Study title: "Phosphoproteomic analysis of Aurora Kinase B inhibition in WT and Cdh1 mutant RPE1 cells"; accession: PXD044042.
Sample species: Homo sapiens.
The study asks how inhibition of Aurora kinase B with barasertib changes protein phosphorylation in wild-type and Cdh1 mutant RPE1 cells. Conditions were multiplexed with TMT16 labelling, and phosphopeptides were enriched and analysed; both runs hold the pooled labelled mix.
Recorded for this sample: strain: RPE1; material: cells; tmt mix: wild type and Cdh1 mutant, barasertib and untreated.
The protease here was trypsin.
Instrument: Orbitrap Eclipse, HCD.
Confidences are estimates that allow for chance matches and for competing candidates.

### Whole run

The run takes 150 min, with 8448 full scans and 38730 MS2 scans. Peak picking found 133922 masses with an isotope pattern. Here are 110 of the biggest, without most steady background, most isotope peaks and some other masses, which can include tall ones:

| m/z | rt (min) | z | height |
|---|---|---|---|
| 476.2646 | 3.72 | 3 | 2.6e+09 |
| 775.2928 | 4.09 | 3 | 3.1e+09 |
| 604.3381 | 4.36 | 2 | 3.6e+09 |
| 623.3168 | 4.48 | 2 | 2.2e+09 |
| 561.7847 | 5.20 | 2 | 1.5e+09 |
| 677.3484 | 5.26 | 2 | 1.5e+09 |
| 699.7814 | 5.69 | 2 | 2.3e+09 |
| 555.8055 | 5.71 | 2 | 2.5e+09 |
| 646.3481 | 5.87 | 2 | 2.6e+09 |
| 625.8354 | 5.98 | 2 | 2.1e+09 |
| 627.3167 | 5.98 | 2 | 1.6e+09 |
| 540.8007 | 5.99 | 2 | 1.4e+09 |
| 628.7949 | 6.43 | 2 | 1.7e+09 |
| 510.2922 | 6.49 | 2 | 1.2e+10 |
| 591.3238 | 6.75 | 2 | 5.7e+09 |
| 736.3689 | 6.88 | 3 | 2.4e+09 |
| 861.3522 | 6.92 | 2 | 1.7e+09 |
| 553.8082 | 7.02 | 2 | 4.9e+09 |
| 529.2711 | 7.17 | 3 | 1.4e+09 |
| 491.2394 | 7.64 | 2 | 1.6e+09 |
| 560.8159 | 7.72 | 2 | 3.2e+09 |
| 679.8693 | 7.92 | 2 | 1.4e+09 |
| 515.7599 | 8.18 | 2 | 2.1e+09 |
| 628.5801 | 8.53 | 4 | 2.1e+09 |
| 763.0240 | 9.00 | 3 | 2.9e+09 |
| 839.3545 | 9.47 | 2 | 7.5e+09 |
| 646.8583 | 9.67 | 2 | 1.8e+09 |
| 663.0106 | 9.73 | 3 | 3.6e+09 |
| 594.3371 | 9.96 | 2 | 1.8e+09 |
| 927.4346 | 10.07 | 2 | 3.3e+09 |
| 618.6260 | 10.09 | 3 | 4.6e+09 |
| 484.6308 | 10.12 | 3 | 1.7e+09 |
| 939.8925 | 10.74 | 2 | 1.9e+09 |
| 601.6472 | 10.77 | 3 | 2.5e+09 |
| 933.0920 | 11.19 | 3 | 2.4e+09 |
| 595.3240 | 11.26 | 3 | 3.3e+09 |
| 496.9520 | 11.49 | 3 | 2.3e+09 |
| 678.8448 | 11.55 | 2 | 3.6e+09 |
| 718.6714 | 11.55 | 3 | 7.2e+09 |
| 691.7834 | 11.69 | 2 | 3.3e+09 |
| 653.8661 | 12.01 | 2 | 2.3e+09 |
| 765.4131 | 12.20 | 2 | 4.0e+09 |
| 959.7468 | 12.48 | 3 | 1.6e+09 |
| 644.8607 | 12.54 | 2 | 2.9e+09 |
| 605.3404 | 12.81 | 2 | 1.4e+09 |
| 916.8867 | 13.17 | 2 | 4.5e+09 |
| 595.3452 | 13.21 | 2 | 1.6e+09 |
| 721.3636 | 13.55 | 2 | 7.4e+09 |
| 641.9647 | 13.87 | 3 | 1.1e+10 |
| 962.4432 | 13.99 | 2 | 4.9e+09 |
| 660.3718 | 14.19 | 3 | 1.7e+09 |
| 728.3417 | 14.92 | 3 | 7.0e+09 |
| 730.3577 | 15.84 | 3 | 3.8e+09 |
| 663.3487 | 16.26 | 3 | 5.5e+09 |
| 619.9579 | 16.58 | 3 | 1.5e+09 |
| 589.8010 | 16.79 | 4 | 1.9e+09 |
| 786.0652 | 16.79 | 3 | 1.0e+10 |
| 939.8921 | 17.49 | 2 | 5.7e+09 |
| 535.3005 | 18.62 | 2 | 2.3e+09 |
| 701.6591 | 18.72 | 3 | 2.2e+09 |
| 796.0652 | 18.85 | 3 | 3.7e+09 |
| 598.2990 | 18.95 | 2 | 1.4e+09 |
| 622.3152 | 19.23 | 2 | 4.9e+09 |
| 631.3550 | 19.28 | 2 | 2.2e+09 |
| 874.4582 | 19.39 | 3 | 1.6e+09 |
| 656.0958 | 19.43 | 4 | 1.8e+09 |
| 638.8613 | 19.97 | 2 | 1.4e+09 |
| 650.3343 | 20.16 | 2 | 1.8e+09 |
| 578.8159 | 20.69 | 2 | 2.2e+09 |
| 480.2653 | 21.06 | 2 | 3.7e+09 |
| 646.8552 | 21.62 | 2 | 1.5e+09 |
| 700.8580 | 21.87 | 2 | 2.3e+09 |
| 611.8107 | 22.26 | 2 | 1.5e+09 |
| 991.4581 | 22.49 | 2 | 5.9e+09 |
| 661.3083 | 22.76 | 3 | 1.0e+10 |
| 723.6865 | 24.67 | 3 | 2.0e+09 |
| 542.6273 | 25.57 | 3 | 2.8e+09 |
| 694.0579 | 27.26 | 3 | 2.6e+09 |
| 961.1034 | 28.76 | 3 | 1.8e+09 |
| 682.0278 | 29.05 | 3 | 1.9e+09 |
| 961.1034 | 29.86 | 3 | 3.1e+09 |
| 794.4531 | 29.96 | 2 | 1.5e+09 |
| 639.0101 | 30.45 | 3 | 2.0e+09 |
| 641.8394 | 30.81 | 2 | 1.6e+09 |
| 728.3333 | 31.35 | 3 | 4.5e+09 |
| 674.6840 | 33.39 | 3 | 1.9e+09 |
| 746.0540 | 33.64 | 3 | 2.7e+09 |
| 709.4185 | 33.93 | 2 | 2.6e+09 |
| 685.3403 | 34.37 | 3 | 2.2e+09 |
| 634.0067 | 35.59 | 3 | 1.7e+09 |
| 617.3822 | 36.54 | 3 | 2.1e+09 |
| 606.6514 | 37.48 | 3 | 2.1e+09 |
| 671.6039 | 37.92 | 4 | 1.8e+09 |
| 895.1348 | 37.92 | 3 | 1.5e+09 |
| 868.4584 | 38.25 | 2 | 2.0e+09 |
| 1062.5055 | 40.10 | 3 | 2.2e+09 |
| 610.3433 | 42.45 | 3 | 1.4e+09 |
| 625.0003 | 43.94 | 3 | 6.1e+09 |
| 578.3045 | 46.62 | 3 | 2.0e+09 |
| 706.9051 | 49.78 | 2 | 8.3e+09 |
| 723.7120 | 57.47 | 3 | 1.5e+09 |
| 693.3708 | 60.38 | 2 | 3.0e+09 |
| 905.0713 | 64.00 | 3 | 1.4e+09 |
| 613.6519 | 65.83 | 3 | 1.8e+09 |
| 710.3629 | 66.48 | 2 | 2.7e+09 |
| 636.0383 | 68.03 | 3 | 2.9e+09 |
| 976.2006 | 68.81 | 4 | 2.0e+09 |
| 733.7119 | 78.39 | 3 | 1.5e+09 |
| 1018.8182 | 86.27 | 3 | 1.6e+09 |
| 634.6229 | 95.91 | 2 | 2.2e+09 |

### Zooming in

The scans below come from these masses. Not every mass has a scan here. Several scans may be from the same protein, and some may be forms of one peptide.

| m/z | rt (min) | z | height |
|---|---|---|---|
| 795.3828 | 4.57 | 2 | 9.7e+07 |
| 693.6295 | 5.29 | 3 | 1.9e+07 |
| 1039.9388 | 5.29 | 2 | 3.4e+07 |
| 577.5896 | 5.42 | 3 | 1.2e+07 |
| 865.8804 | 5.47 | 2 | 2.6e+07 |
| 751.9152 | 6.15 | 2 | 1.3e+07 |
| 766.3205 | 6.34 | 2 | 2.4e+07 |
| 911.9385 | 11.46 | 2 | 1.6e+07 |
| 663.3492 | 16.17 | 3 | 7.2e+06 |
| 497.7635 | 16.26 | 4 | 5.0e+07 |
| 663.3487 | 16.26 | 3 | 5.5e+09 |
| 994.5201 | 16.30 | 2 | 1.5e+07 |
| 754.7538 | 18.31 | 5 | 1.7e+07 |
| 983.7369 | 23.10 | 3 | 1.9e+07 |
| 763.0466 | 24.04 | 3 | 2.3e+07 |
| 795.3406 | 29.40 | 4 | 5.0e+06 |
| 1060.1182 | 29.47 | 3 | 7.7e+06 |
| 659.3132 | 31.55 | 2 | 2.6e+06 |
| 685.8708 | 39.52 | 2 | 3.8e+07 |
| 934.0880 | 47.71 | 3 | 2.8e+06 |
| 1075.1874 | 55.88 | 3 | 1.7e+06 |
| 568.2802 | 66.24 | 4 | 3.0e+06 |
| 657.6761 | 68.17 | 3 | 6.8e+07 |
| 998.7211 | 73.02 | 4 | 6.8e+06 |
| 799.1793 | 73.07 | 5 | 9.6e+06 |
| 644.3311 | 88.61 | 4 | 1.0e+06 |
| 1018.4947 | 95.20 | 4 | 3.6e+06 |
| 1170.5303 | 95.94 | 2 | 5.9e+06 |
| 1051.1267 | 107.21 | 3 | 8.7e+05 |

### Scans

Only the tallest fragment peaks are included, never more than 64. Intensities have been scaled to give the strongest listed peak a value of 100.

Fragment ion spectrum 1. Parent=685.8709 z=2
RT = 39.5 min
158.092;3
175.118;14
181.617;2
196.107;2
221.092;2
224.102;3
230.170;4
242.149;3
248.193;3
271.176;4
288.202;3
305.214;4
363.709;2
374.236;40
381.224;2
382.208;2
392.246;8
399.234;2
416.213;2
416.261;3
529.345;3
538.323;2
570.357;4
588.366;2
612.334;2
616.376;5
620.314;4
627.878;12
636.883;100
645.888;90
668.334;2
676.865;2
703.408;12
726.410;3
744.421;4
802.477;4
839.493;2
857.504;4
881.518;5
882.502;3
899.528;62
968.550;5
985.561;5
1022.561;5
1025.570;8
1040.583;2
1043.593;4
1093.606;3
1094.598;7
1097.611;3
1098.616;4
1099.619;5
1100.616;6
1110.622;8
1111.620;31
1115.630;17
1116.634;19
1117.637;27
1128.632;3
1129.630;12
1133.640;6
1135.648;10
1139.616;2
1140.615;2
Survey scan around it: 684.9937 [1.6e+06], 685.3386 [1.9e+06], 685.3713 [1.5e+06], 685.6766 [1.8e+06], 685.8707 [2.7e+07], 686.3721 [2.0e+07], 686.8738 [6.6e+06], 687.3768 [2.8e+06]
Peptide call: [TMTpro]-S[Phospho]PVSSLQIR, very strong, 99%
Source protein: Protein AF-10 (MLLT10, P55197)
Peak assignments: 158.092 (y1-NH3+); 175.118 (y1+); 271.176 (y2-NH3+); 288.202 (y2+); 305.214 (tag ion); 399.234 (y3-NH3+); 416.213 (int. SSLQ); 416.261 (y3+); 529.345 (y4+); 570.357 (b3-H3PO4+); 612.334 (int. PVSSLQ); 616.376 (y5+); 636.883 (precursor-H3PO4++); 668.334 (b3+); 676.865 (precursor-H2O++); 703.408 (y6+); 744.421 (b5-H3PO4+); 802.477 (y7+); 857.504 (b6-H3PO4+); 881.518 (y8-H2O+); 882.502 (y8-NH3+); 899.528 (y8+); 985.561 (b7-H3PO4+)

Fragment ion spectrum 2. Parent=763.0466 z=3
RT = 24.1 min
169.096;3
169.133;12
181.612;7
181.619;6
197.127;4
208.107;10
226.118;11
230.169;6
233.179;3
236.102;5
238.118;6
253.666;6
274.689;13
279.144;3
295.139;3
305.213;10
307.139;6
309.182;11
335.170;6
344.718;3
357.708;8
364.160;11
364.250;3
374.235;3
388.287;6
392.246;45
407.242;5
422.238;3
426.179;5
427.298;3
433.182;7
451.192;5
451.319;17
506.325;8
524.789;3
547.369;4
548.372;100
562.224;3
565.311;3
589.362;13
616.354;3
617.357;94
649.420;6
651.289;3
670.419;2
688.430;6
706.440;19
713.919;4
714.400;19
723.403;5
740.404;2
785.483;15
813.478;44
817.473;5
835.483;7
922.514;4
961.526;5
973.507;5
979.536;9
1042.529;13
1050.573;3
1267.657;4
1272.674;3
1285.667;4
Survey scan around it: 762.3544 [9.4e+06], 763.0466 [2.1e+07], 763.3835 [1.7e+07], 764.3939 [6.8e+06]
Peptide call: [TMTpro]-SPQPVC[Carbamidomethyl]S[Phospho]PAGSEGTPK[TMTpro], very strong, 99%
Source protein: Nipped-B-like protein (NIPBL, Q6KC79)
Peak assignments: 169.096 (int. PA); 169.133 (int. PV-CO); 197.127 (int. PV); 226.118 (int. PQ); 274.689 (y2++); 305.213 (tag ion); 344.718 (y4-H2O++); 364.250 (a1+); 392.246 (b1+); 422.238 (int. PQPV); 451.319 (y1+); 548.372 (y2+); 565.311 (y9-H2O++); 589.362 (a3+); 617.357 (b3+); 649.420 (y3+); 688.430 (y4-H2O+); 706.440 (y4+); 785.483 (a5+); 813.478 (b5+); 817.473 (y5-H2O+); 835.483 (y5+); 922.514 (y6+); 961.526 (y7-H2O+); 973.507 (b6+); 979.536 (y7+); 1042.529 (b7-H3PO4+); 1050.573 (y8+)

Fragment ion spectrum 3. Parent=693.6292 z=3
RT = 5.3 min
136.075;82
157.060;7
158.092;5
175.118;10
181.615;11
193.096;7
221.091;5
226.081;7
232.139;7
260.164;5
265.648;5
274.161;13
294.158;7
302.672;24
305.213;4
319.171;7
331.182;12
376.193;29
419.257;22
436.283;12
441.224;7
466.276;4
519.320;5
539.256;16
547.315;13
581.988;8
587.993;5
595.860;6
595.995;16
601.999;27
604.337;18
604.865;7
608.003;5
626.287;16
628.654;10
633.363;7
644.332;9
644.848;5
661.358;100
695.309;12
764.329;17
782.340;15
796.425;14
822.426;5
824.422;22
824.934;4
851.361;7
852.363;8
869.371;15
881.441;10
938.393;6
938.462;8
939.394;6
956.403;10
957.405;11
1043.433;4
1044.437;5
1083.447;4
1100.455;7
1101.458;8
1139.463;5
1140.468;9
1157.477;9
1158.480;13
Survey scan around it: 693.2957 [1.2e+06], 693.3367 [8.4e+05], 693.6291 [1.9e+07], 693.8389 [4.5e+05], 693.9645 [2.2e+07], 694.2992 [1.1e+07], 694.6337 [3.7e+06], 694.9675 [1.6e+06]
Peptide call: [TMTpro]-NQGGYGGSSSSS[Phospho]SYGSGR, strong, 85% or [TMTpro]-NQGGYGGSSSS[Phospho]SSYGSGR, very weak, 5%
Source protein: Heterogeneous nuclear ribonucleoprotein A1 (HNRNPA1, P09651) (or a close relative)
Peak assignments, assuming the first: 136.075 (imm Y); 158.092 (y1-NH3+); 175.118 (y1+); 193.096 (int. GY-CO); 221.091 (int. GY); 232.139 (y2+); 305.213 (tag ion); 319.171 (y3+); 376.193 (y4+); 419.257 (b1+); 519.320 (a2+); 539.256 (y5+); 547.315 (b2+); 604.337 (b3+); 626.287 (y6+); 633.363 (a4+); 644.332 (b4-NH3+); 661.358 (b4+); 695.309 (y7-H3PO4+); 782.340 (y8-H3PO4+); 796.425 (a5+); 824.422 (b5+); 869.371 (y9-H3PO4+); 881.441 (b6+); 938.462 (b7+); 956.403 (y10-H3PO4+); 957.405 (y10-H3PO4+ M+1); 1043.433 (y11-H3PO4+); 1044.437 (y11-H3PO4+ M+1); 1100.455 (y12-H3PO4+); 1101.458 (y12-H3PO4+ M+1); 1157.477 (y13-H3PO4+)

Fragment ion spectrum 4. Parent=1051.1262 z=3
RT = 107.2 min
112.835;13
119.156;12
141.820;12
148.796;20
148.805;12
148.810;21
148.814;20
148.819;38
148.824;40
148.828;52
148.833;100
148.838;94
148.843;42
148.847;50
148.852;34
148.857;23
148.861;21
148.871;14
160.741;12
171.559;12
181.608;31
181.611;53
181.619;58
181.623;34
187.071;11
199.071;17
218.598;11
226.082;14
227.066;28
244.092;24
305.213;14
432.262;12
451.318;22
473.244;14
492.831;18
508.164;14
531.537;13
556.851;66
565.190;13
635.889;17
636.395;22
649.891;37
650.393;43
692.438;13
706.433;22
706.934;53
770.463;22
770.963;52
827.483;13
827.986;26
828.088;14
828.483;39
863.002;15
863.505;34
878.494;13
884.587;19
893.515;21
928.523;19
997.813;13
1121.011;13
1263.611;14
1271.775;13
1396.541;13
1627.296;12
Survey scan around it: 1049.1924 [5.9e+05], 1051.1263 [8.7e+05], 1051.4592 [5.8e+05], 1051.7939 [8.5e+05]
Peptide call: [TMTpro]-K[TMTpro]FVEWLQNAEEES[Phospho]ES[Phospho]EGEEN, strong, 90%
Source protein: eIF5-mimic protein 1 (BZW2, Q9Y6E2)
Peak assignments: 244.092 (y2-H2O+); 305.213 (tag ion); 556.851 (b4++); 649.891 (b5++); 650.393 (b5++ M+1); 706.433 (b6++); 770.463 (b7++); 827.483 (b8++); 827.986 (b8++ M+1); 828.483 (b8++ M+2); 863.002 (b9++); 884.587 (b2+)

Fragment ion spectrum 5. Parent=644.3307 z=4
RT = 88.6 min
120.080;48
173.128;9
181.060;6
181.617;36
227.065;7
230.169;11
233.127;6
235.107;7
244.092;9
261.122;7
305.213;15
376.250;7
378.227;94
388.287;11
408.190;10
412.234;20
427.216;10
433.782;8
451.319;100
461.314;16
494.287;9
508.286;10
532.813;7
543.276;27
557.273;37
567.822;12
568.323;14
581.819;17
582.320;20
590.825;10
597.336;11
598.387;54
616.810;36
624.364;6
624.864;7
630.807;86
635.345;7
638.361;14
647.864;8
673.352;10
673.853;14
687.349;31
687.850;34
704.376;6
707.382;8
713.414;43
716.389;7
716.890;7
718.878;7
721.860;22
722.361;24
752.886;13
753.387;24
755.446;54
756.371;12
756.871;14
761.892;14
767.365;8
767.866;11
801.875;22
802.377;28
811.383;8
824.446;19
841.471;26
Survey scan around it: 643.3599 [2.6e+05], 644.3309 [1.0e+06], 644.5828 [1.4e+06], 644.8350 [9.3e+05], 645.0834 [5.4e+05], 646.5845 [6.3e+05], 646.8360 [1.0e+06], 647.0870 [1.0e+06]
Peptide call: [TMTpro]-RPNT[Phospho]PYFIC[Carbamidomethyl]SIQDFK[TMTpro], very strong, 99%
Source protein: Arginine-glutamic acid dipeptide repeats protein (RERE, Q9P2R6)
Peak assignments: 120.080 (imm F); 233.127 (int. PY-CO); 244.092 (int. QD); 261.122 (int. PY); 305.213 (tag ion); 378.227 (b4-H3PO4++); 408.190 (int. PYF); 412.234 (y4-H2O++); 427.216 (b4++); 451.319 (y1+); 461.314 (b1+); 508.286 (b6-H3PO4++); 557.273 (b6++); 581.819 (b7-H3PO4++); 582.320 (b7-H3PO4++ M+1); 598.387 (y2+); 630.807 (b7++); 638.361 (b8-H3PO4++); 687.349 (b8++); 687.850 (b8++ M+1); 713.414 (y3+); 755.446 (b4-H3PO4+); 761.892 (b10-H3PO4++); 767.365 (b9++); 767.866 (b9++ M+1); 801.875 (b10-H2O++); 802.377 (b10-H2O++ M+1); 824.446 (y4-NH3+); 841.471 (y4+)

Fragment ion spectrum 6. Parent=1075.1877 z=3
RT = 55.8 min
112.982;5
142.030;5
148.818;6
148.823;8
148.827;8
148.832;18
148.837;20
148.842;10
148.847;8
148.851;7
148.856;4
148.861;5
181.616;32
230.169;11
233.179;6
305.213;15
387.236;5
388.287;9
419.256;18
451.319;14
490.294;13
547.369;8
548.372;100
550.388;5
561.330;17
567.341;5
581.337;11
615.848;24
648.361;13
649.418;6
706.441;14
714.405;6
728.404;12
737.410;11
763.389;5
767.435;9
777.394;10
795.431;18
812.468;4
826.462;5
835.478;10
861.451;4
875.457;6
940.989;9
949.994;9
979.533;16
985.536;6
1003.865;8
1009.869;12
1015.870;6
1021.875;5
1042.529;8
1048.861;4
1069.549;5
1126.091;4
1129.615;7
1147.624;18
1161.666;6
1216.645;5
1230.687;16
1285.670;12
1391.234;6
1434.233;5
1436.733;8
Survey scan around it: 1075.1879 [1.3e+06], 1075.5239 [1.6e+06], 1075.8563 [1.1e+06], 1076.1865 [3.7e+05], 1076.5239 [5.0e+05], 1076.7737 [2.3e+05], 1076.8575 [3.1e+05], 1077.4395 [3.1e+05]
Against scan 2, the neutral mass is about 936.42 Da heavier. The peaks in common include scan 2's y1+, y2+, y3+, y4+, y5+ and y7+.
Peptide call: [TMTpro]-NAASFPLRS[Phospho]PQPVC[Carbamidomethyl]S[Phospho]PAGSEGTPK[TMTpro], very strong, 98%
Source protein: Nipped-B-like protein (NIPBL, Q6KC79)
Peak assignments: 305.213 (tag ion); 419.256 (b1+); 451.319 (y1+); 490.294 (b2+); 548.372 (y2+); 561.330 (b3+); 581.337 (b8++); 615.848 (b9-H3PO4++); 648.361 (b4+); 649.418 (y3+); 706.441 (y4+); 728.404 (b11-H3PO4++); 767.435 (a5+); 777.394 (b11++); 795.431 (b5+); 826.462 (b13-H3PO4++); 835.478 (y5+); 875.457 (b13++); 979.533 (y7+); 1042.529 (precursor-H3PO4+++); 1129.615 (y9-H2O+); 1147.624 (y9+); 1161.666 (b8+); 1216.645 (y10-H3PO4+); 1230.687 (b9-H3PO4+)

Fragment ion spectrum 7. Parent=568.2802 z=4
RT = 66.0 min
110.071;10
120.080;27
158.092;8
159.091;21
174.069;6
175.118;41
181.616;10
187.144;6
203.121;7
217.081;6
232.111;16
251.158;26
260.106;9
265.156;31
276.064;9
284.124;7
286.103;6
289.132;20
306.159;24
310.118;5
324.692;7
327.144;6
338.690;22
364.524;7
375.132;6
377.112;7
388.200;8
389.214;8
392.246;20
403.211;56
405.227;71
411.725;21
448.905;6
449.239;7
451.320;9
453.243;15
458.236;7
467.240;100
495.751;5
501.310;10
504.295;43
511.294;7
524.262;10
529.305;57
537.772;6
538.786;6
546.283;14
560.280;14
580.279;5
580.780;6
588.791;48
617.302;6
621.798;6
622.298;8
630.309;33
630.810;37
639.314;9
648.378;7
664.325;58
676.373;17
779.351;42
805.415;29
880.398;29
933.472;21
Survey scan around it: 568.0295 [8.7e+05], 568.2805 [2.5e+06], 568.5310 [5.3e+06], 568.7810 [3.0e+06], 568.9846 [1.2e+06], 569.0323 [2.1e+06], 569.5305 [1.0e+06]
Peptide call: [TMTpro]-SHFEQWGTLTDC[Carbamidomethyl]VVMR, very strong, 99%
Source protein: Heterogeneous nuclear ribonucleoprotein A1 (HNRNPA1, P09651) (or a close relative)
Peak assignments: 110.071 (imm H); 120.080 (imm F); 158.092 (y1-NH3+); 159.091 (imm W); 175.118 (y1+); 217.081 (int. TD); 232.111 (int. C[Carbamidomethyl]V-CO); 260.106 (int. C[Carbamidomethyl]V); 265.156 (b2++); 276.064 (int. DC[Carbamidomethyl]); 289.132 (y2-NH3+); 306.159 (y2+); 338.690 (b3++); 375.132 (int. DC[Carbamidomethyl]V); 377.112 (int. TDC[Carbamidomethyl]); 388.200 (y3-NH3+); 392.246 (b1+); 403.211 (b4++); 405.227 (y3+); 458.236 (b5-H2O++); 467.240 (b5++); 501.310 (a2+); 504.295 (y4+); 511.294 (b2-H2O+); 529.305 (b2+); 560.280 (b6++); 580.279 (b7-NH3++); 580.780 (b7-NH3++ M+1); 588.791 (b7++); 630.309 (b8-H2O++); 630.810 (b8-H2O++ M+1); 639.314 (b8++); 648.378 (a3+); 664.325 (y5+); 676.373 (b3+); 779.351 (y6+); 805.415 (b4+); 880.398 (y7+); 933.472 (b5+)

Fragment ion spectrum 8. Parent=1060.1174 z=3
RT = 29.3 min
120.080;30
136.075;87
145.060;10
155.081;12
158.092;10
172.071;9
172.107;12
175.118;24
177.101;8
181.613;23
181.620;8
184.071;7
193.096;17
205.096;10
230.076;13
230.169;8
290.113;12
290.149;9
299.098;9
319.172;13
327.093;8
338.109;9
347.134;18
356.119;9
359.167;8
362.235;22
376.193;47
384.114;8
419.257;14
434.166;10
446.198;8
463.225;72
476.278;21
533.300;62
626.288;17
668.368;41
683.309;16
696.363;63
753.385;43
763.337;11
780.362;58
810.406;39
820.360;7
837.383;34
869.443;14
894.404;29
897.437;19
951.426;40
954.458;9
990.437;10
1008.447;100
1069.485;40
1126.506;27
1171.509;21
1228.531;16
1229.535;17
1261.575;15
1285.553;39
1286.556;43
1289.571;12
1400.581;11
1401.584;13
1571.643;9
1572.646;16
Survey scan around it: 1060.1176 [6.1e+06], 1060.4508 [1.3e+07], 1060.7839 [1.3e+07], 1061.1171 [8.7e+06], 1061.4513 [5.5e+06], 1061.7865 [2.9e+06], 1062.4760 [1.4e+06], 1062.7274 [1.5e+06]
Peptide call: [TMTpro]-GGGGYGGSGDGYNGFGNDGGYGGGGPGYSGGSR, very strong, 99%
Source protein: Heterogeneous nuclear ribonucleoprotein A1 (HNRNPA1, P09651)
Peak assignments: 120.080 (imm F); 136.075 (imm Y); 145.060 (int. GS); 155.081 (int. GP); 158.092 (y1-NH3+); 172.071 (int. NG); 175.118 (y1+); 177.101 (int. GF-CO); 205.096 (int. GF); 230.076 (int. ND); 319.172 (y3+); 359.167 (y4-NH3+); 362.235 (b1+); 376.193 (y4+); 419.257 (b2+); 434.166 (int. FGND); 446.198 (y5-NH3+); 463.225 (y5+); 476.278 (b3+); 533.300 (b4+); 626.288 (y6+); 668.368 (a5+); 683.309 (y7+); 696.363 (b5+); 753.385 (b6+); 763.337 (y8-NH3+); 780.362 (y8+); 810.406 (b7+); 820.360 (y9-NH3+); 837.383 (y9+); 869.443 (a8+); 894.404 (y10+); 897.437 (b8+); 951.426 (y11+); 954.458 (b9+); 990.437 (y12-H2O+); 1008.447 (y12+); 1069.485 (b10+); 1126.506 (b11+); 1171.509 (y13+); 1228.531 (y14+); 1229.535 (y14+ M+1); 1261.575 (a12+); 1285.553 (y15+); 1286.556 (y15+ M+1); 1289.571 (b12+); 1400.581 (y16+); 1401.584 (y16+ M+1); 1571.643 (y18+); 1572.646 (y18+ M+1)

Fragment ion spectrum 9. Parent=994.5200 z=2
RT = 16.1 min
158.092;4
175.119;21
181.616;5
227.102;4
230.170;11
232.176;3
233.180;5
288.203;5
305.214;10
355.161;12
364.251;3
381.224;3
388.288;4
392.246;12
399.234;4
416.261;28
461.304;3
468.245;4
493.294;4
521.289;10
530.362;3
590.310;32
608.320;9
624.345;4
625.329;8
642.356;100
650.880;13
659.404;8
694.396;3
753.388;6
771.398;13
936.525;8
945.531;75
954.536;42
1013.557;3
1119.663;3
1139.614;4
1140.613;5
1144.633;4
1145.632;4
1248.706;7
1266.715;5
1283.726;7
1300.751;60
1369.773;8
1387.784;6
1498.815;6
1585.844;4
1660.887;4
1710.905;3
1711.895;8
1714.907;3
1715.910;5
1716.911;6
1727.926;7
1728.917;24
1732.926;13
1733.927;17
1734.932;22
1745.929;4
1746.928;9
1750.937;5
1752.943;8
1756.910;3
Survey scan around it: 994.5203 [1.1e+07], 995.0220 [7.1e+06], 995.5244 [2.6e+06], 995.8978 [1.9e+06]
Peptide call: [TMTpro]-SES[Phospho]PK[TMTpro]EPEQLR, very strong, 99%
Source protein: Heterogeneous nuclear ribonucleoprotein A1 (HNRNPA1, P09651) (or a close relative)
Peak assignments: 158.092 (y1-NH3+); 175.119 (y1+); 227.102 (int. EP); 288.203 (y2+); 305.214 (tag ion); 355.161 (int. PEQ); 364.251 (a1+); 392.246 (b1+); 399.234 (y3-NH3+); 416.261 (y3+); 468.245 (int. PEQL); 493.294 (a2+); 521.289 (b2+); 530.362 (int. PK[TMTpro]); 590.310 (b3-H3PO4+); 624.345 (y5-H2O+); 625.329 (y5-NH3+); 642.356 (y5+); 650.880 (y8++); 659.404 (int. PK[TMTpro]E); 753.388 (y6-H2O+); 771.398 (y6+); 945.531 (precursor-H3PO4++); 1013.557 (int. PK[TMTpro]EPEQ); 1119.663 (b5-H3PO4+); 1248.706 (b6-H3PO4+); 1283.726 (y8-NH3+); 1300.751 (y8+); 1369.773 (y9-H3PO4+); 1498.815 (y10-H3PO4+)

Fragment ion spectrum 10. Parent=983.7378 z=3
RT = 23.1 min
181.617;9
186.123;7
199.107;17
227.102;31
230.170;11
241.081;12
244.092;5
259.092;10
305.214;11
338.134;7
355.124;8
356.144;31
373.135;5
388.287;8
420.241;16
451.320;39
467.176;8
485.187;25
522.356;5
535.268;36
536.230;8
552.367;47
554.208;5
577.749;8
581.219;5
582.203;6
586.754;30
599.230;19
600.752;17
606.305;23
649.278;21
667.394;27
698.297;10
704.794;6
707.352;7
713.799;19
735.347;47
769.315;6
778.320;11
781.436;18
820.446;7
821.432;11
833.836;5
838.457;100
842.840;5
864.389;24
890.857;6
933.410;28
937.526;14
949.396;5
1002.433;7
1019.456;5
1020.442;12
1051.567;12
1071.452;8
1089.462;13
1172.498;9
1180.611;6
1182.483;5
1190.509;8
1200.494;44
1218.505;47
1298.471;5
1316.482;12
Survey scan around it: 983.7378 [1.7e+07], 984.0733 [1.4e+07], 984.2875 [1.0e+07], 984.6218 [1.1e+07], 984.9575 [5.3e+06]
Peptide call: [TMTpro]-DDAEES[Phospho]SS[Phospho]EPEEENVGNDTK[TMTpro], moderate, 70% or [TMTpro]-DDAEESS[Phospho]S[Phospho]EPEEENVGNDTK[TMTpro], very weak, 25%
Source protein: Nucleolar GTP-binding protein 2 (GNL2, Q13823)
Peak assignments, assuming the first: 199.107 (int. EP-CO); 227.102 (int. EP); 241.081 (int. EE-H2O); 244.092 (int. EN); 259.092 (int. EE); 305.214 (tag ion); 338.134 (int. EPE-H2O); 355.124 (int. EEN-H2O); 356.144 (int. EPE); 373.135 (int. EEN); 420.241 (b1+); 451.320 (y1+); 485.187 (int. EPEE); 535.268 (b2+); 552.367 (y2+); 599.230 (int. PEEEN); 606.305 (b3+); 667.394 (y3+); 698.297 (int. PEEENV); 707.352 (a4+); 735.347 (b4+); 781.436 (y4+); 820.446 (y5-H2O+); 821.432 (y5-NH3+); 838.457 (y5+); 864.389 (b5+); 933.410 (b6-H3PO4+); 937.526 (y6+); 1020.442 (b7-H3PO4+); 1051.567 (y7+); 1180.611 (y8+); 1316.482 (b9-H3PO4+)

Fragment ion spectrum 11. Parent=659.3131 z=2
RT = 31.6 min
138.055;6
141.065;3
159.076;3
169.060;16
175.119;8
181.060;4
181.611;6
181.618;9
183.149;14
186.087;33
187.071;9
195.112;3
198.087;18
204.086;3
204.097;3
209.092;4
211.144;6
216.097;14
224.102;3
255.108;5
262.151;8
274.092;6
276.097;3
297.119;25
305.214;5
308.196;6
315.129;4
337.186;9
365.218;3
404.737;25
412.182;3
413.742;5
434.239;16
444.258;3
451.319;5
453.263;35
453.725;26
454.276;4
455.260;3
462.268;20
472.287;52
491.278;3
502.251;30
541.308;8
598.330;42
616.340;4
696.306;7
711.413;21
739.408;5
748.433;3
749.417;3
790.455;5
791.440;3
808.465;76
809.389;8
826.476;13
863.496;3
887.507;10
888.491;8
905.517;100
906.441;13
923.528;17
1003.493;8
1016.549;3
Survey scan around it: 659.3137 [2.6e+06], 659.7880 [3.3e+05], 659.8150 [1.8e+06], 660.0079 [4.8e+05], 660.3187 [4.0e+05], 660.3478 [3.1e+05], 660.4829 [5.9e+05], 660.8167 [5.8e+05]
Peptide call: [Acetyl]-GSQPPLGS[Phospho]PLSR, very strong, 99%
Source protein: E3 ubiquitin-protein ligase Topors (TOPORS, Q9NS56)
Peak assignments: 159.076 (a2+); 169.060 (b2-H2O+); 175.119 (y1+); 183.149 (int. PL-CO); 187.071 (b2+); 195.112 (int. PP); 198.087 (int. SQ-H2O); 211.144 (int. PL); 216.097 (int. SQ); 262.151 (y2+); 297.119 (b3-H2O+); 308.196 (int. PPL); 315.129 (b3+); 365.218 (int. PPLG); 404.737 (y8-H3PO4++); 412.182 (b4+); 453.263 (y9-H3PO4++); 453.725 (y8++); 454.276 (y4-H2O+); 455.260 (y4-NH3+); 472.287 (y4+); 502.251 (y9++); 541.308 (y5-H3PO4+); 598.330 (y6-H3PO4+); 696.306 (y6+); 711.413 (y7-H3PO4+); 808.465 (y8-H3PO4+); 809.389 (y7+); 905.517 (y9-H3PO4+); 906.441 (y8+); 1003.493 (y9+)

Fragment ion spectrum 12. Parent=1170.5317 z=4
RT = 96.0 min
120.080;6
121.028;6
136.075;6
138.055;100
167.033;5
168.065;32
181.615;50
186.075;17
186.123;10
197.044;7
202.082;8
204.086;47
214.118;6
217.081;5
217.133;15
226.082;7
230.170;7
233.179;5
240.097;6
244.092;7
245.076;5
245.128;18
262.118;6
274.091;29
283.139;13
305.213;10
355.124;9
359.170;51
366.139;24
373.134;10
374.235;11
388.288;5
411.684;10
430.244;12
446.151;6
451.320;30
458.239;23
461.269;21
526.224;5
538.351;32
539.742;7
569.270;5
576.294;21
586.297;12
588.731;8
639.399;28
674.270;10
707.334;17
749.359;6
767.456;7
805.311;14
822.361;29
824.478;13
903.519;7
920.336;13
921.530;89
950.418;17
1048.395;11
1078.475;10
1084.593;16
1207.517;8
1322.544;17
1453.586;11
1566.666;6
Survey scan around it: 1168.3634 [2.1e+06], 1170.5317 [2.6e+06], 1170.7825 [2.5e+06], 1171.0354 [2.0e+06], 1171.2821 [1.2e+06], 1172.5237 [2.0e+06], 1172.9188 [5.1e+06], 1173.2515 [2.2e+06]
Peptide call: [TMTpro]-S[Phospho]SDMDQQEDMISGVENSNVSENDIPFNVQYPGQTSK[TMTpro] isolated at M+1, weak, 50% or [TMTpro]-SS[Phospho]DMDQQEDMISGVENSNVSENDIPFNVQYPGQTSK[TMTpro] isolated at M+1, very weak, 25%
Source protein: Nipped-B-like protein (NIPBL, Q6KC79), if the peptide is right
Peak assignments, assuming the first: 120.080 (imm F); 136.075 (imm Y); 186.123 (int. NV-CO); 202.082 (int. NS); 214.118 (int. NV); 217.081 (int. SE); 217.133 (int. PF-CO); 244.092 (int. DQ); 245.076 (int. ED); 245.128 (int. PF); 262.118 (int. FN); 283.139 (int. PGQ); 305.213 (tag ion); 355.124 (int. QED-H2O); 359.170 (int. PFN); 373.134 (int. QED); 446.151 (int. SEND); 451.320 (y1+); 458.239 (int. PFNV); 461.269 (y6++); 538.351 (y2+); 576.294 (b3-H3PO4+); 586.297 (int. PFNVQ); 639.399 (y3+); 674.270 (b3+); 707.334 (b4-H3PO4+); 749.359 (int. PFNVQY); 767.456 (y4+); 805.311 (b4+); 822.361 (b5-H3PO4+); 824.478 (y5+); 903.519 (y6-H2O+); 920.336 (b5+); 921.530 (y6+); 950.418 (b6-H3PO4+); 1048.395 (b6+); 1078.475 (b7-H3PO4+); 1084.593 (y7+); 1207.517 (b8-H3PO4+); 1322.544 (b9-H3PO4+); 1453.586 (b10-H3PO4+); 1566.666 (b11-H3PO4+)

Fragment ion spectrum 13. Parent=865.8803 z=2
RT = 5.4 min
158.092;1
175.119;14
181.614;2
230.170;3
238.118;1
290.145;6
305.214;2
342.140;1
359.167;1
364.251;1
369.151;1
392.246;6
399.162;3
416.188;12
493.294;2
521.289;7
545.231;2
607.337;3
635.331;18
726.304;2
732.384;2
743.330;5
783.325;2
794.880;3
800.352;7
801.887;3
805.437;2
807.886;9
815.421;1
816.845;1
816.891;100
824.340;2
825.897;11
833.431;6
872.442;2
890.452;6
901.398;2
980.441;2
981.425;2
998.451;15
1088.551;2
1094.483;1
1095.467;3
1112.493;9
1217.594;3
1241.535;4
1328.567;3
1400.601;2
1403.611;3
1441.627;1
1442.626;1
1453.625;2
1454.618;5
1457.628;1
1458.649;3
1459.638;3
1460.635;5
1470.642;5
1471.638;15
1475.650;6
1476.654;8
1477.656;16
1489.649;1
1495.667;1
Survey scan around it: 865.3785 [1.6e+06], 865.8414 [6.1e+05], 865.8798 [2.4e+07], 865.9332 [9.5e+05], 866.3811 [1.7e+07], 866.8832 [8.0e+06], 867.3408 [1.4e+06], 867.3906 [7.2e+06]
Peptide call: [TMTpro]-SENPTGPTEGS[Phospho]DR, very strong, 99%
Source protein: Lysophosphatidic acid receptor 1 (LPAR1, Q92633)
Peak assignments: 158.092 (y1-NH3+); 175.119 (y1+); 290.145 (y2+); 305.214 (tag ion); 359.167 (y3-H3PO4+); 364.251 (a1+); 392.246 (b1+); 416.188 (y4-H3PO4+); 493.294 (a2+); 521.289 (b2+); 545.231 (y5-H3PO4+); 607.337 (a3+); 635.331 (b3+); 732.384 (b4+); 743.330 (y7-H3PO4+); 800.352 (y8-H3PO4+); 805.437 (a5+); 815.421 (b5-H2O+); 816.891 (precursor-H3PO4++); 833.431 (b5+); 872.442 (b6-H2O+); 890.452 (b6+); 901.398 (y9-H3PO4+); 998.451 (y10-H3PO4+); 1088.551 (b8+); 1112.493 (y11-H3PO4+); 1217.594 (b9+); 1241.535 (y12-H3PO4+); 1441.627 (b11+); 1442.626 (b11+ M+1)

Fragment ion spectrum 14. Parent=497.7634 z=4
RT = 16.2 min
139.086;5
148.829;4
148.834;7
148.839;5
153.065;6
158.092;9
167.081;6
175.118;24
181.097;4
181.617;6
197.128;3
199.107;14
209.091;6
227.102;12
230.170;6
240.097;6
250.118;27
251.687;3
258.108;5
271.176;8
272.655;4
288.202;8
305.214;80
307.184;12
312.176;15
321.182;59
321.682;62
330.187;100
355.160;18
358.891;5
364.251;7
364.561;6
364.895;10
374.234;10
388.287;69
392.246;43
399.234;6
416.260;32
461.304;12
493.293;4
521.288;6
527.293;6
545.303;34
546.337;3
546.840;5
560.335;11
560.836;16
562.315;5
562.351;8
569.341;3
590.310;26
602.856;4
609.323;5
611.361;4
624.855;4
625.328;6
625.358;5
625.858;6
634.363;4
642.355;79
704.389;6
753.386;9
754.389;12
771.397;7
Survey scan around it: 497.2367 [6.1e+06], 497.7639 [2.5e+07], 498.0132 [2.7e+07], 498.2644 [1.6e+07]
Same neutral mass as scan 9, at another charge and at about the same time. The peaks in common include scan 9's b1+, b2+, y1+, y2+, y3+, y5+ and y6+.
Peptide call: [TMTpro]-SES[Phospho]PK[TMTpro]EPEQLR, very strong, 99%
Source protein: Heterogeneous nuclear ribonucleoprotein A1 (HNRNPA1, P09651) (or a close relative)
Peak assignments: 158.092 (y1-NH3+); 175.118 (y1+); 271.176 (y2-NH3+); 288.202 (y2+); 305.214 (tag ion); 321.682 (y5++); 355.160 (int. PEQ); 364.251 (a1+); 392.246 (b1+); 399.234 (y3-NH3+); 416.260 (y3+); 493.293 (a2+); 521.288 (b2+); 527.293 (y4-H2O+); 545.303 (y4+); 560.335 (b5-H3PO4++); 560.836 (b5-H3PO4++ M+1); 590.310 (b3-H3PO4+); 609.323 (b5++); 624.855 (b6-H3PO4++); 625.328 (y5-NH3+); 625.358 (b6-H3PO4++ M+1); 625.858 (b6-H3PO4++ M+2); 642.355 (y5+); 753.386 (y6-H2O+); 771.397 (y6+)

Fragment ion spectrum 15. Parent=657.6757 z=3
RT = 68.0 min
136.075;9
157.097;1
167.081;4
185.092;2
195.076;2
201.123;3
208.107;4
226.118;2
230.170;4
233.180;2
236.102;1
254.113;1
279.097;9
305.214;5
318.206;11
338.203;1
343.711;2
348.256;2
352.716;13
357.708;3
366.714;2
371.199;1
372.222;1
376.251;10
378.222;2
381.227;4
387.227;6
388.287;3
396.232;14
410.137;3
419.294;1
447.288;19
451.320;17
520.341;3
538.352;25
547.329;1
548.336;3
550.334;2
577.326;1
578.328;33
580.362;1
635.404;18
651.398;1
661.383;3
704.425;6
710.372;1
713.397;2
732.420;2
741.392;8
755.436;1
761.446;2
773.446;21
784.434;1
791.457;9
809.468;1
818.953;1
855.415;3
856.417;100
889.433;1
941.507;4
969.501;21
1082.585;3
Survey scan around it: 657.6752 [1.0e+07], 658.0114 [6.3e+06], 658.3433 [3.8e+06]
Peptide call: [TMTpro]-AAMYDIISS[Phospho]PSK[TMTpro], very strong, 98%
Source protein: Nipped-B-like protein (NIPBL, Q6KC79)
Peak assignments: 136.075 (imm Y); 157.097 (int. PS-CO); 167.081 (int. PS-H2O); 185.092 (int. PS); 201.123 (int. IS); 279.097 (int. YD); 305.214 (tag ion); 318.206 (y3++); 348.256 (a1+); 352.716 (y4-H3PO4++); 376.251 (b1+); 396.232 (y5-H3PO4++); 410.137 (int. MYD); 419.294 (a2+); 447.288 (b2+); 451.320 (y1+); 520.341 (y2-H2O+); 538.352 (y2+); 550.334 (a3+); 578.328 (b3+); 635.404 (y3+); 704.425 (y4-H3PO4+); 713.397 (a4+); 741.392 (b4+); 791.457 (y5-H3PO4+); 856.417 (b5+); 889.433 (y5+); 941.507 (a6+); 969.501 (b6+); 1082.585 (b7+)

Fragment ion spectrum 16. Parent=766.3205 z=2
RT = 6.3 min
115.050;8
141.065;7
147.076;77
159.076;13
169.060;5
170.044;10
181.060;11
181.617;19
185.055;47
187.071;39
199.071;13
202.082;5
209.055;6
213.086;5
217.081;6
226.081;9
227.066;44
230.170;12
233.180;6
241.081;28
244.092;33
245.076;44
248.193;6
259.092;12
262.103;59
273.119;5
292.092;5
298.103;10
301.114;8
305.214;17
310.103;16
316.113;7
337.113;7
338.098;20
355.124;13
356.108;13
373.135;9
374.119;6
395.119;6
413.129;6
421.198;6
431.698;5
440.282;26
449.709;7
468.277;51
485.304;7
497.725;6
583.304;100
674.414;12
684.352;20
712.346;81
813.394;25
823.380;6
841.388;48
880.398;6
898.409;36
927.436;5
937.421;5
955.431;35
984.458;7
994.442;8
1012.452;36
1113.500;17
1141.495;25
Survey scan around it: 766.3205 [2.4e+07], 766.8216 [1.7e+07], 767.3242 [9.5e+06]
Peptide call: [TMTpro]-YDEEGGGEEDQ, very strong, 99%
Source protein: Cadherin-2 (CDH2, P19022) (or a close relative)
Peak assignments: 115.050 (int. GG); 147.076 (y1+); 159.076 (int. EG-CO); 169.060 (int. EG-H2O); 187.071 (int. EG); 241.081 (int. EE-H2O); 244.092 (y2-H2O+); 245.076 (y2-NH3+); 259.092 (int. EE); 262.103 (y2+); 298.103 (int. EEG-H2O); 301.114 (int. EGGG); 305.214 (tag ion); 316.113 (int. EEG); 373.135 (y3-H2O+); 374.119 (y3-NH3+); 440.282 (a1+); 468.277 (b1+); 583.304 (b2+); 684.352 (a3+); 712.346 (b3+); 813.394 (a4+); 823.380 (b4-H2O+); 841.388 (b4+); 880.398 (b5-H2O+); 898.409 (b5+); 927.436 (a6+); 937.421 (b6-H2O+); 955.431 (b6+); 984.458 (a7+); 994.442 (b7-H2O+); 1012.452 (b7+); 1113.500 (a8+); 1141.495 (b8+)

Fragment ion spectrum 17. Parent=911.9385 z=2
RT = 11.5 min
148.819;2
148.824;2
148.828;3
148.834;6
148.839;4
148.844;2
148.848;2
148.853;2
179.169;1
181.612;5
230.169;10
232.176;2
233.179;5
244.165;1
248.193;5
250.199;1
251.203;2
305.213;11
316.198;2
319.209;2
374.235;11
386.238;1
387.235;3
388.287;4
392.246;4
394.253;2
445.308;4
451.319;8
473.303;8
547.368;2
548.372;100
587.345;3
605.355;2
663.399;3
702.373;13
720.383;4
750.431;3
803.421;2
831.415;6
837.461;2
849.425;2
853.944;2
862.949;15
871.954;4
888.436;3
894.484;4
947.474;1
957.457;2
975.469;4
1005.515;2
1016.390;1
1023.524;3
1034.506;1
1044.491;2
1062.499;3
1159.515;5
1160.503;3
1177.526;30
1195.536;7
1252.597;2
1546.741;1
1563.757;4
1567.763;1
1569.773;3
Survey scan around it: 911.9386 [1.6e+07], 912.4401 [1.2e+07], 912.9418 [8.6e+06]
Peptide call: [TMTpro]-S[Phospho]VNDEGSSDPK[TMTpro], very strong, 99%
Source protein: Arginine-glutamic acid dipeptide repeats protein (RERE, Q9P2R6)
Peak assignments: 305.213 (tag ion); 451.319 (y1+); 473.303 (b2-H3PO4+); 548.372 (y2+); 587.345 (b3-H3PO4+); 663.399 (y3+); 702.373 (b4-H3PO4+); 750.431 (y4+); 831.415 (b5-H3PO4+); 837.461 (y5+); 862.949 (precursor-H3PO4++); 888.436 (b6-H3PO4+); 894.484 (y6+); 975.469 (b7-H3PO4+); 1005.515 (y7-H2O+); 1023.524 (y7+); 1062.499 (b8-H3PO4+); 1177.526 (b9-H3PO4+); 1252.597 (y9+)

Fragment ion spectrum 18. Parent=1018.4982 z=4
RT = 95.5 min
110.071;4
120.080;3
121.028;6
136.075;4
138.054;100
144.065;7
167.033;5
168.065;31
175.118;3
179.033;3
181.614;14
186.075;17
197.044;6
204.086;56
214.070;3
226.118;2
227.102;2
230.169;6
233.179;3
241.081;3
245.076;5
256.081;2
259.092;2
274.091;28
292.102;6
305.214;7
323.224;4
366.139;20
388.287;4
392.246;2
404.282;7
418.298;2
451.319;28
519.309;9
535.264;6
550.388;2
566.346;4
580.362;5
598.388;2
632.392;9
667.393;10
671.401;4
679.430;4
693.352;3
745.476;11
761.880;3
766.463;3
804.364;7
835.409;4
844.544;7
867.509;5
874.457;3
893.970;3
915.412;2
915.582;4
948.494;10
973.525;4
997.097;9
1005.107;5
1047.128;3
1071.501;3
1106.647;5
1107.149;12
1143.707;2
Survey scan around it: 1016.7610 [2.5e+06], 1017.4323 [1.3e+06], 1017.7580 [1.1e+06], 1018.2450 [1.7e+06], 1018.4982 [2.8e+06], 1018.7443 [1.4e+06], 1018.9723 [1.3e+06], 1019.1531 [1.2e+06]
Peptide call: [TMTpro]-VDIIVANLTVTDK[TMTpro], glycosylated (about 2061 Da of glycan, composition uncertain), taking the precursor as the M+1 isotope peak, strong, 90%
Source protein: Cadherin-2 (CDH2, P19022)
Peak assignments: 138.054 (ox HexNAc fragment); 144.065 (ox HexNAc fragment); 168.065 (ox HexNAc-2H2O); 186.075 (ox HexNAc-H2O); 204.086 (ox HexNAc); 305.214 (tag ion); 366.139 (ox HexHexNAc); 404.282 (b1+); 451.319 (y1+); 519.309 (b2+); 566.346 (y2+); 632.392 (b3+); 667.393 (y3+); 745.476 (b4+); 766.463 (y4+); 844.544 (b5+); 867.509 (y5+); 915.582 (b6+); 1005.107 (Y0++); 1106.647 (Y1++); 1107.149 (Y1++ M+1)

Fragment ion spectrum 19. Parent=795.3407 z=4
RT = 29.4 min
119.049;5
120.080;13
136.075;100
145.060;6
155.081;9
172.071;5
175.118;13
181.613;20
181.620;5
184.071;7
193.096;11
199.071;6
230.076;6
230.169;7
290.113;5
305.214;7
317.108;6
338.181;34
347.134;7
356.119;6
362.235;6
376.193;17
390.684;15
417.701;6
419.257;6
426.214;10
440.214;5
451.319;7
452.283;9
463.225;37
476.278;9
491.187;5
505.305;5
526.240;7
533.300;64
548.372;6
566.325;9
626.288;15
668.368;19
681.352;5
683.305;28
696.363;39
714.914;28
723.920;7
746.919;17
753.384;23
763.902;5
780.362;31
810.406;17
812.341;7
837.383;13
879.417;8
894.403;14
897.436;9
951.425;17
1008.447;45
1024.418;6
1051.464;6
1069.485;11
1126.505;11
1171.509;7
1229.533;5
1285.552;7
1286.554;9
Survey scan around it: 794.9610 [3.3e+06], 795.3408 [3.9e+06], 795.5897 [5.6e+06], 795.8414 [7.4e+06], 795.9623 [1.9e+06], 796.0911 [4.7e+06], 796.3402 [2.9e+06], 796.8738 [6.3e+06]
The same neutral mass as scan 8, at another charge and at about the same time. The peaks in common include that scan's y7+, y8+, y9+, y10+, y11+, y12+, y13+ and y15+.
Peptide call: [TMTpro]-GGGGYGGSGDGYNGFGNDGGYGGGGPGYSGGSR, very strong, 99%
Source protein: Heterogeneous nuclear ribonucleoprotein A1 (HNRNPA1, P09651)
Peak assignments: 120.080 (imm F); 136.075 (imm Y); 145.060 (int. GS); 155.081 (int. GP); 172.071 (int. NG); 175.118 (y1+); 230.076 (int. ND); 305.214 (tag ion); 317.108 (int. GSGD); 362.235 (b1+); 376.193 (y4+); 390.684 (y8++); 419.257 (b2+); 463.225 (y5+); 476.278 (b3+); 505.305 (a4+); 533.300 (b4+); 626.288 (y6+); 668.368 (a5+); 683.305 (y7+); 696.363 (b5+); 753.384 (b6+); 780.362 (y8+); 810.406 (b7+); 837.383 (y9+); 894.403 (y10+); 897.436 (b8+); 951.425 (y11+); 1008.447 (y12+); 1069.485 (b10+); 1126.505 (b11+); 1171.509 (y13+); 1285.552 (y15+); 1286.554 (y15+ M+1)

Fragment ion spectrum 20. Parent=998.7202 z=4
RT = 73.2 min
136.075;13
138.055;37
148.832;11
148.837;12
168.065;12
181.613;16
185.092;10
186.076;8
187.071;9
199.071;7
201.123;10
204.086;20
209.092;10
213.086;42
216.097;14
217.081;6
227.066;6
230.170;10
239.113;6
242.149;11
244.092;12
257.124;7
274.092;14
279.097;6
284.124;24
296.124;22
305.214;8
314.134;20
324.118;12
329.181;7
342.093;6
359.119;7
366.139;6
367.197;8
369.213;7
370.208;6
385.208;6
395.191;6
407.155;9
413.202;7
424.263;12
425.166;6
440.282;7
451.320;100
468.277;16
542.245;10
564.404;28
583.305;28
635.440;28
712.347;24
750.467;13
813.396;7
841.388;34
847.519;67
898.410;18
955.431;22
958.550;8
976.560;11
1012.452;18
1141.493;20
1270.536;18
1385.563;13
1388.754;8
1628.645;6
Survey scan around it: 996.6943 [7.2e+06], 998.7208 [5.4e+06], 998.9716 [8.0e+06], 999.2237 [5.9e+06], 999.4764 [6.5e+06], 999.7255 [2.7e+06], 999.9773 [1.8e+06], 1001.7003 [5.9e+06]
Against scan 16, the neutral mass is about 2460.23 Da heavier. Recurring here: that scan's b1+, b2+, b3+, b4+, b5+, b6+, b7+ and b8+.
Peptide call: [TMTpro]-YDEEGGGEEDQDYDLSQLQQPDTVEPDAIK[TMTpro], very strong, 99%
Source protein: Cadherin-2 (CDH2, P19022)
Peak assignments: 136.075 (imm Y); 185.092 (int. PD-CO); 187.071 (int. EG); 199.071 (int. DT-H2O); 201.123 (int. LS); 213.086 (int. PD); 216.097 (int. SQ); 217.081 (int. DT); 242.149 (int. QL); 244.092 (int. DQ); 257.124 (int. QQ); 279.097 (int. DY); 284.124 (int. PDA); 296.124 (int. PDT-H2O); 305.214 (tag ion); 314.134 (int. PDT); 329.181 (int. LSQ); 359.119 (int. DQD); 370.208 (int. QLQ); 407.155 (int. QDY); 413.202 (int. PDTV); 424.263 (y5++); 440.282 (a1+); 451.320 (y1+); 468.277 (b1+); 542.245 (int. PDTVE); 564.404 (y2+); 583.305 (b2+); 635.440 (y3+); 712.347 (b3+); 750.467 (y4+); 813.396 (a4+); 841.388 (b4+); 847.519 (y5+); 898.410 (b5+); 955.431 (b6+); 958.550 (y6-H2O+); 976.560 (y6+); 1012.452 (b7+); 1141.493 (b8+); 1270.536 (b9+); 1385.563 (b10+); 1388.754 (y10+); 1628.645 (b12+)

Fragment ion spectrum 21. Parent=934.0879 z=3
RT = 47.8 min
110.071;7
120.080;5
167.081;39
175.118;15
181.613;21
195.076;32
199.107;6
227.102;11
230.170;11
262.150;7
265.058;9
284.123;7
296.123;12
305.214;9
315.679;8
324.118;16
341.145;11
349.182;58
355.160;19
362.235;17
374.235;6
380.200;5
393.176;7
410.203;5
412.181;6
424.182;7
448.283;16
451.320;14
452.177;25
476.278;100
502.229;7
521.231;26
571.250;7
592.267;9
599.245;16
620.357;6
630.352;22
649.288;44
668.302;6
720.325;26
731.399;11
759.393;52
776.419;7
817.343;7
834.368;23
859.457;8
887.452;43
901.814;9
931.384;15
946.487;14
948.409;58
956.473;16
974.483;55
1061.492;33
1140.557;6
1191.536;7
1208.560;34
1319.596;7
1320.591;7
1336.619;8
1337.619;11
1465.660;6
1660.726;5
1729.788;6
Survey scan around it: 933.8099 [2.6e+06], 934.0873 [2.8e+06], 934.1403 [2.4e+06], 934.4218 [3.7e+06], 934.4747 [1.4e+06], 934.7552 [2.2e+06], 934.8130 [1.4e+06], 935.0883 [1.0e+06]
Peptide call: [TMTpro]-GNPGEQSPS[Phospho]PEQFINNAGAGDSSR, strong, 95%
Source protein: Centrosomal protein of 41 kDa (CEP41, Q9BYV8)
Peak assignments: 120.080 (imm F); 175.118 (y1+); 199.107 (int. PE-CO); 227.102 (int. PE); 262.150 (y2+); 265.058 (int. PS[Phospho]); 284.123 (int. PGE); 305.214 (tag ion); 349.182 (y3+); 355.160 (int. PEQ); 362.235 (b1+); 412.181 (int. PGEQ); 448.283 (a2+); 476.278 (b2+); 502.229 (int. PEQF); 521.231 (y5+); 592.267 (y6+); 630.352 (b4+); 649.288 (y7+); 720.325 (y8+); 731.399 (a5+); 759.393 (b5+); 817.343 (y9-NH3+); 834.368 (y9+); 859.457 (a6+); 887.452 (b6+); 931.384 (y10-NH3+); 946.487 (a7+); 948.409 (y10+); 956.473 (b7-H2O+); 974.483 (b7+); 1061.492 (y11+); 1140.557 (b9-H3PO4+); 1191.536 (y12-NH3+); 1208.560 (y12+); 1319.596 (y13-NH3+); 1320.591 (y13-NH3+ M+1); 1336.619 (y13+); 1337.619 (y13+ M+1); 1465.660 (y14+)

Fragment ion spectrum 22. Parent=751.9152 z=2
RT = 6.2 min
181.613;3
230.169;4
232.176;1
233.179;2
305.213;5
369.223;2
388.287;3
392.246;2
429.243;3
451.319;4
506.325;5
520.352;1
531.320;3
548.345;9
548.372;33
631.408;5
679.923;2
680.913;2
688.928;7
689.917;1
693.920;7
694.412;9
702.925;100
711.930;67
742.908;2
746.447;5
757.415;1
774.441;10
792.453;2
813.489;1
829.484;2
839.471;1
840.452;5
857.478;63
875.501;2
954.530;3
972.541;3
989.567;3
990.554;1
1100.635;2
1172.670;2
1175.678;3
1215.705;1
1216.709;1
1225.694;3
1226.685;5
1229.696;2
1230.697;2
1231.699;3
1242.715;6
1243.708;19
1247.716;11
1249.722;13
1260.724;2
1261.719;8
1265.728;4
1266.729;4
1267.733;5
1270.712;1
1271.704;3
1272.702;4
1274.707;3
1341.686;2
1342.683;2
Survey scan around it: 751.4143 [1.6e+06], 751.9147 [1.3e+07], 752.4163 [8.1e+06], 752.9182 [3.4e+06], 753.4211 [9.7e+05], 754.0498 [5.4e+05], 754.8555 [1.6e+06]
Peptide call: [TMTpro]-SRPET[Phospho]PK[TMTpro], very strong, 99%
Source protein: Nipped-B-like protein (NIPBL, Q6KC79)
Peak assignments: 305.213 (tag ion); 392.246 (b1+); 429.243 (b5-H3PO4++); 451.319 (y1+); 520.352 (a2+); 531.320 (b2-NH3+); 548.345 (b2+); 548.372 (y2+); 631.408 (y3-H3PO4+); 702.925 (precursor-H3PO4++); 742.908 (precursor-H2O++); 746.447 (a4+); 757.415 (b4-NH3+); 774.441 (b4+); 857.478 (b5-H3PO4+); 954.530 (b6-H3PO4+)

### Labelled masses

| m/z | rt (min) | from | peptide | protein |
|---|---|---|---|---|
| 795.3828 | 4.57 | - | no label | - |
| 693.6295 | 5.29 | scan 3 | [TMTpro]-NQGGYGGSSSSS[Phospho]SYGSGR (site uncertain) | HNRNPA1 (or a close relative) |
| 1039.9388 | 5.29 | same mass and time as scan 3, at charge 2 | [TMTpro]-NQGGYGGSSSSS[Phospho]SYGSGR (site uncertain) | HNRNPA1 (or a close relative) |
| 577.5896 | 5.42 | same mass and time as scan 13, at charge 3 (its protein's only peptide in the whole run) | [TMTpro]-SENPTGPTEGS[Phospho]DR | LPAR1 (rests on one peptide) |
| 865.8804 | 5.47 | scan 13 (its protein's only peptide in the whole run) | [TMTpro]-SENPTGPTEGS[Phospho]DR | LPAR1 (rests on one peptide) |
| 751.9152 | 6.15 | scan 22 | [TMTpro]-SRPET[Phospho]PK[TMTpro] | NIPBL |
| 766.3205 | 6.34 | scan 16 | [TMTpro]-YDEEGGGEEDQ | CDH2 (or a close relative) |
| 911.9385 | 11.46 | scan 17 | [TMTpro]-S[Phospho]VNDEGSSDPK[TMTpro] | RERE |
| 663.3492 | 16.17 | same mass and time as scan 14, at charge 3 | [TMTpro]-SES[Phospho]PK[TMTpro]EPEQLR | HNRNPA1 (or a close relative) |
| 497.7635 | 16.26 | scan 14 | [TMTpro]-SES[Phospho]PK[TMTpro]EPEQLR | HNRNPA1 (or a close relative) |
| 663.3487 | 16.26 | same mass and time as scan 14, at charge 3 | [TMTpro]-SES[Phospho]PK[TMTpro]EPEQLR | HNRNPA1 (or a close relative) |
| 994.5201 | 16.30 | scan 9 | [TMTpro]-SES[Phospho]PK[TMTpro]EPEQLR | HNRNPA1 (or a close relative) |
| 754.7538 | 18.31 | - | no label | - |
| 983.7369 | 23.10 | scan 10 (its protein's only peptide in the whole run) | [TMTpro]-DDAEES[Phospho]SS[Phospho]EPEEENVGNDTK[TMTpro] (site uncertain) | GNL2 (rests on one peptide) |
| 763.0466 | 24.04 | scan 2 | [TMTpro]-SPQPVC[Carbamidomethyl]S[Phospho]PAGSEGTPK[TMTpro] | NIPBL |
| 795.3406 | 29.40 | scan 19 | [TMTpro]-GGGGYGGSGDGYNGFGNDGGYGGGGPGYSGGSR | HNRNPA1 |
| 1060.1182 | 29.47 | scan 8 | [TMTpro]-GGGGYGGSGDGYNGFGNDGGYGGGGPGYSGGSR | HNRNPA1 |
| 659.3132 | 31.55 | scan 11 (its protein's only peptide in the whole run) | [Acetyl]-GSQPPLGS[Phospho]PLSR | TOPORS (rests on one peptide) |
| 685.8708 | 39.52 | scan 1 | [TMTpro]-S[Phospho]PVSSLQIR | MLLT10 |
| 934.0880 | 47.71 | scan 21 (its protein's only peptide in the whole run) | [TMTpro]-GNPGEQSPS[Phospho]PEQFINNAGAGDSSR | CEP41 (rests on one peptide) |
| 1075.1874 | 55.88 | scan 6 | [TMTpro]-NAASFPLRS[Phospho]PQPVC[Carbamidomethyl]S[Phospho]PAGSEGTPK[TMTpro] | NIPBL |
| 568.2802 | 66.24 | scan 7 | [TMTpro]-SHFEQWGTLTDC[Carbamidomethyl]VVMR | HNRNPA1 (or a close relative) |
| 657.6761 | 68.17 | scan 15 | [TMTpro]-AAMYDIISS[Phospho]PSK[TMTpro] | NIPBL |
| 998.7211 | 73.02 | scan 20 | [TMTpro]-YDEEGGGEEDQDYDLSQLQQPDTVEPDAIK[TMTpro] | CDH2 |
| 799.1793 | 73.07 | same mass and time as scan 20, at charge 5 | [TMTpro]-YDEEGGGEEDQDYDLSQLQQPDTVEPDAIK[TMTpro] | CDH2 |
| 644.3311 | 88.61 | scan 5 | [TMTpro]-RPNT[Phospho]PYFIC[Carbamidomethyl]SIQDFK[TMTpro] | RERE |
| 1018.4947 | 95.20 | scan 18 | [TMTpro]-VDIIVANLTVTDK[TMTpro] plus an N-glycan near 2061 Da; its composition is open, taking the precursor as the M+1 isotope peak | CDH2 |
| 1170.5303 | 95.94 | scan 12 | [TMTpro]-S[Phospho]SDMDQQEDMISGVENSNVSENDIPFNVQYPGQTSK[TMTpro] isolated at M+1 (uncertain) | NIPBL, if the peptide is right |
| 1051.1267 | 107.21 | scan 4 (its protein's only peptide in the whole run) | [TMTpro]-K[TMTpro]FVEWLQNAEEES[Phospho]ES[Phospho]EGEEN | BZW2 (rests on one peptide) |

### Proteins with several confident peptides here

- Scans 2, 6, 15 and 22: 4 peptides of Nipped-B-like protein (NIPBL, Q6KC79). These scans cover residues 266-289, 342-353 and 698-704 of its 2804 residues. Scan 12 may belong here too.
- Scans 3, 7, 8, 9, 14 and 19: 4 peptides of Heterogeneous nuclear ribonucleoprotein A1 (HNRNPA1, P09651). These scans cover residues 4-14, 32-47, 233-265 and 353-370 of its 372 residues. 3 of the peptides could also come from a close relative.
- Scans 5 and 17: 2 peptides of Arginine-glutamic acid dipeptide repeats protein (RERE, Q9P2R6). These scans cover residues 117-131 and 692-702 of its 1566 residues.
- Scans 16, 18 and 20: 3 peptides of Cadherin-2 (CDH2, P19022). These scans cover residues 396-408 and 773-802 of its 906 residues. 1 of the peptides could also come from a close relative.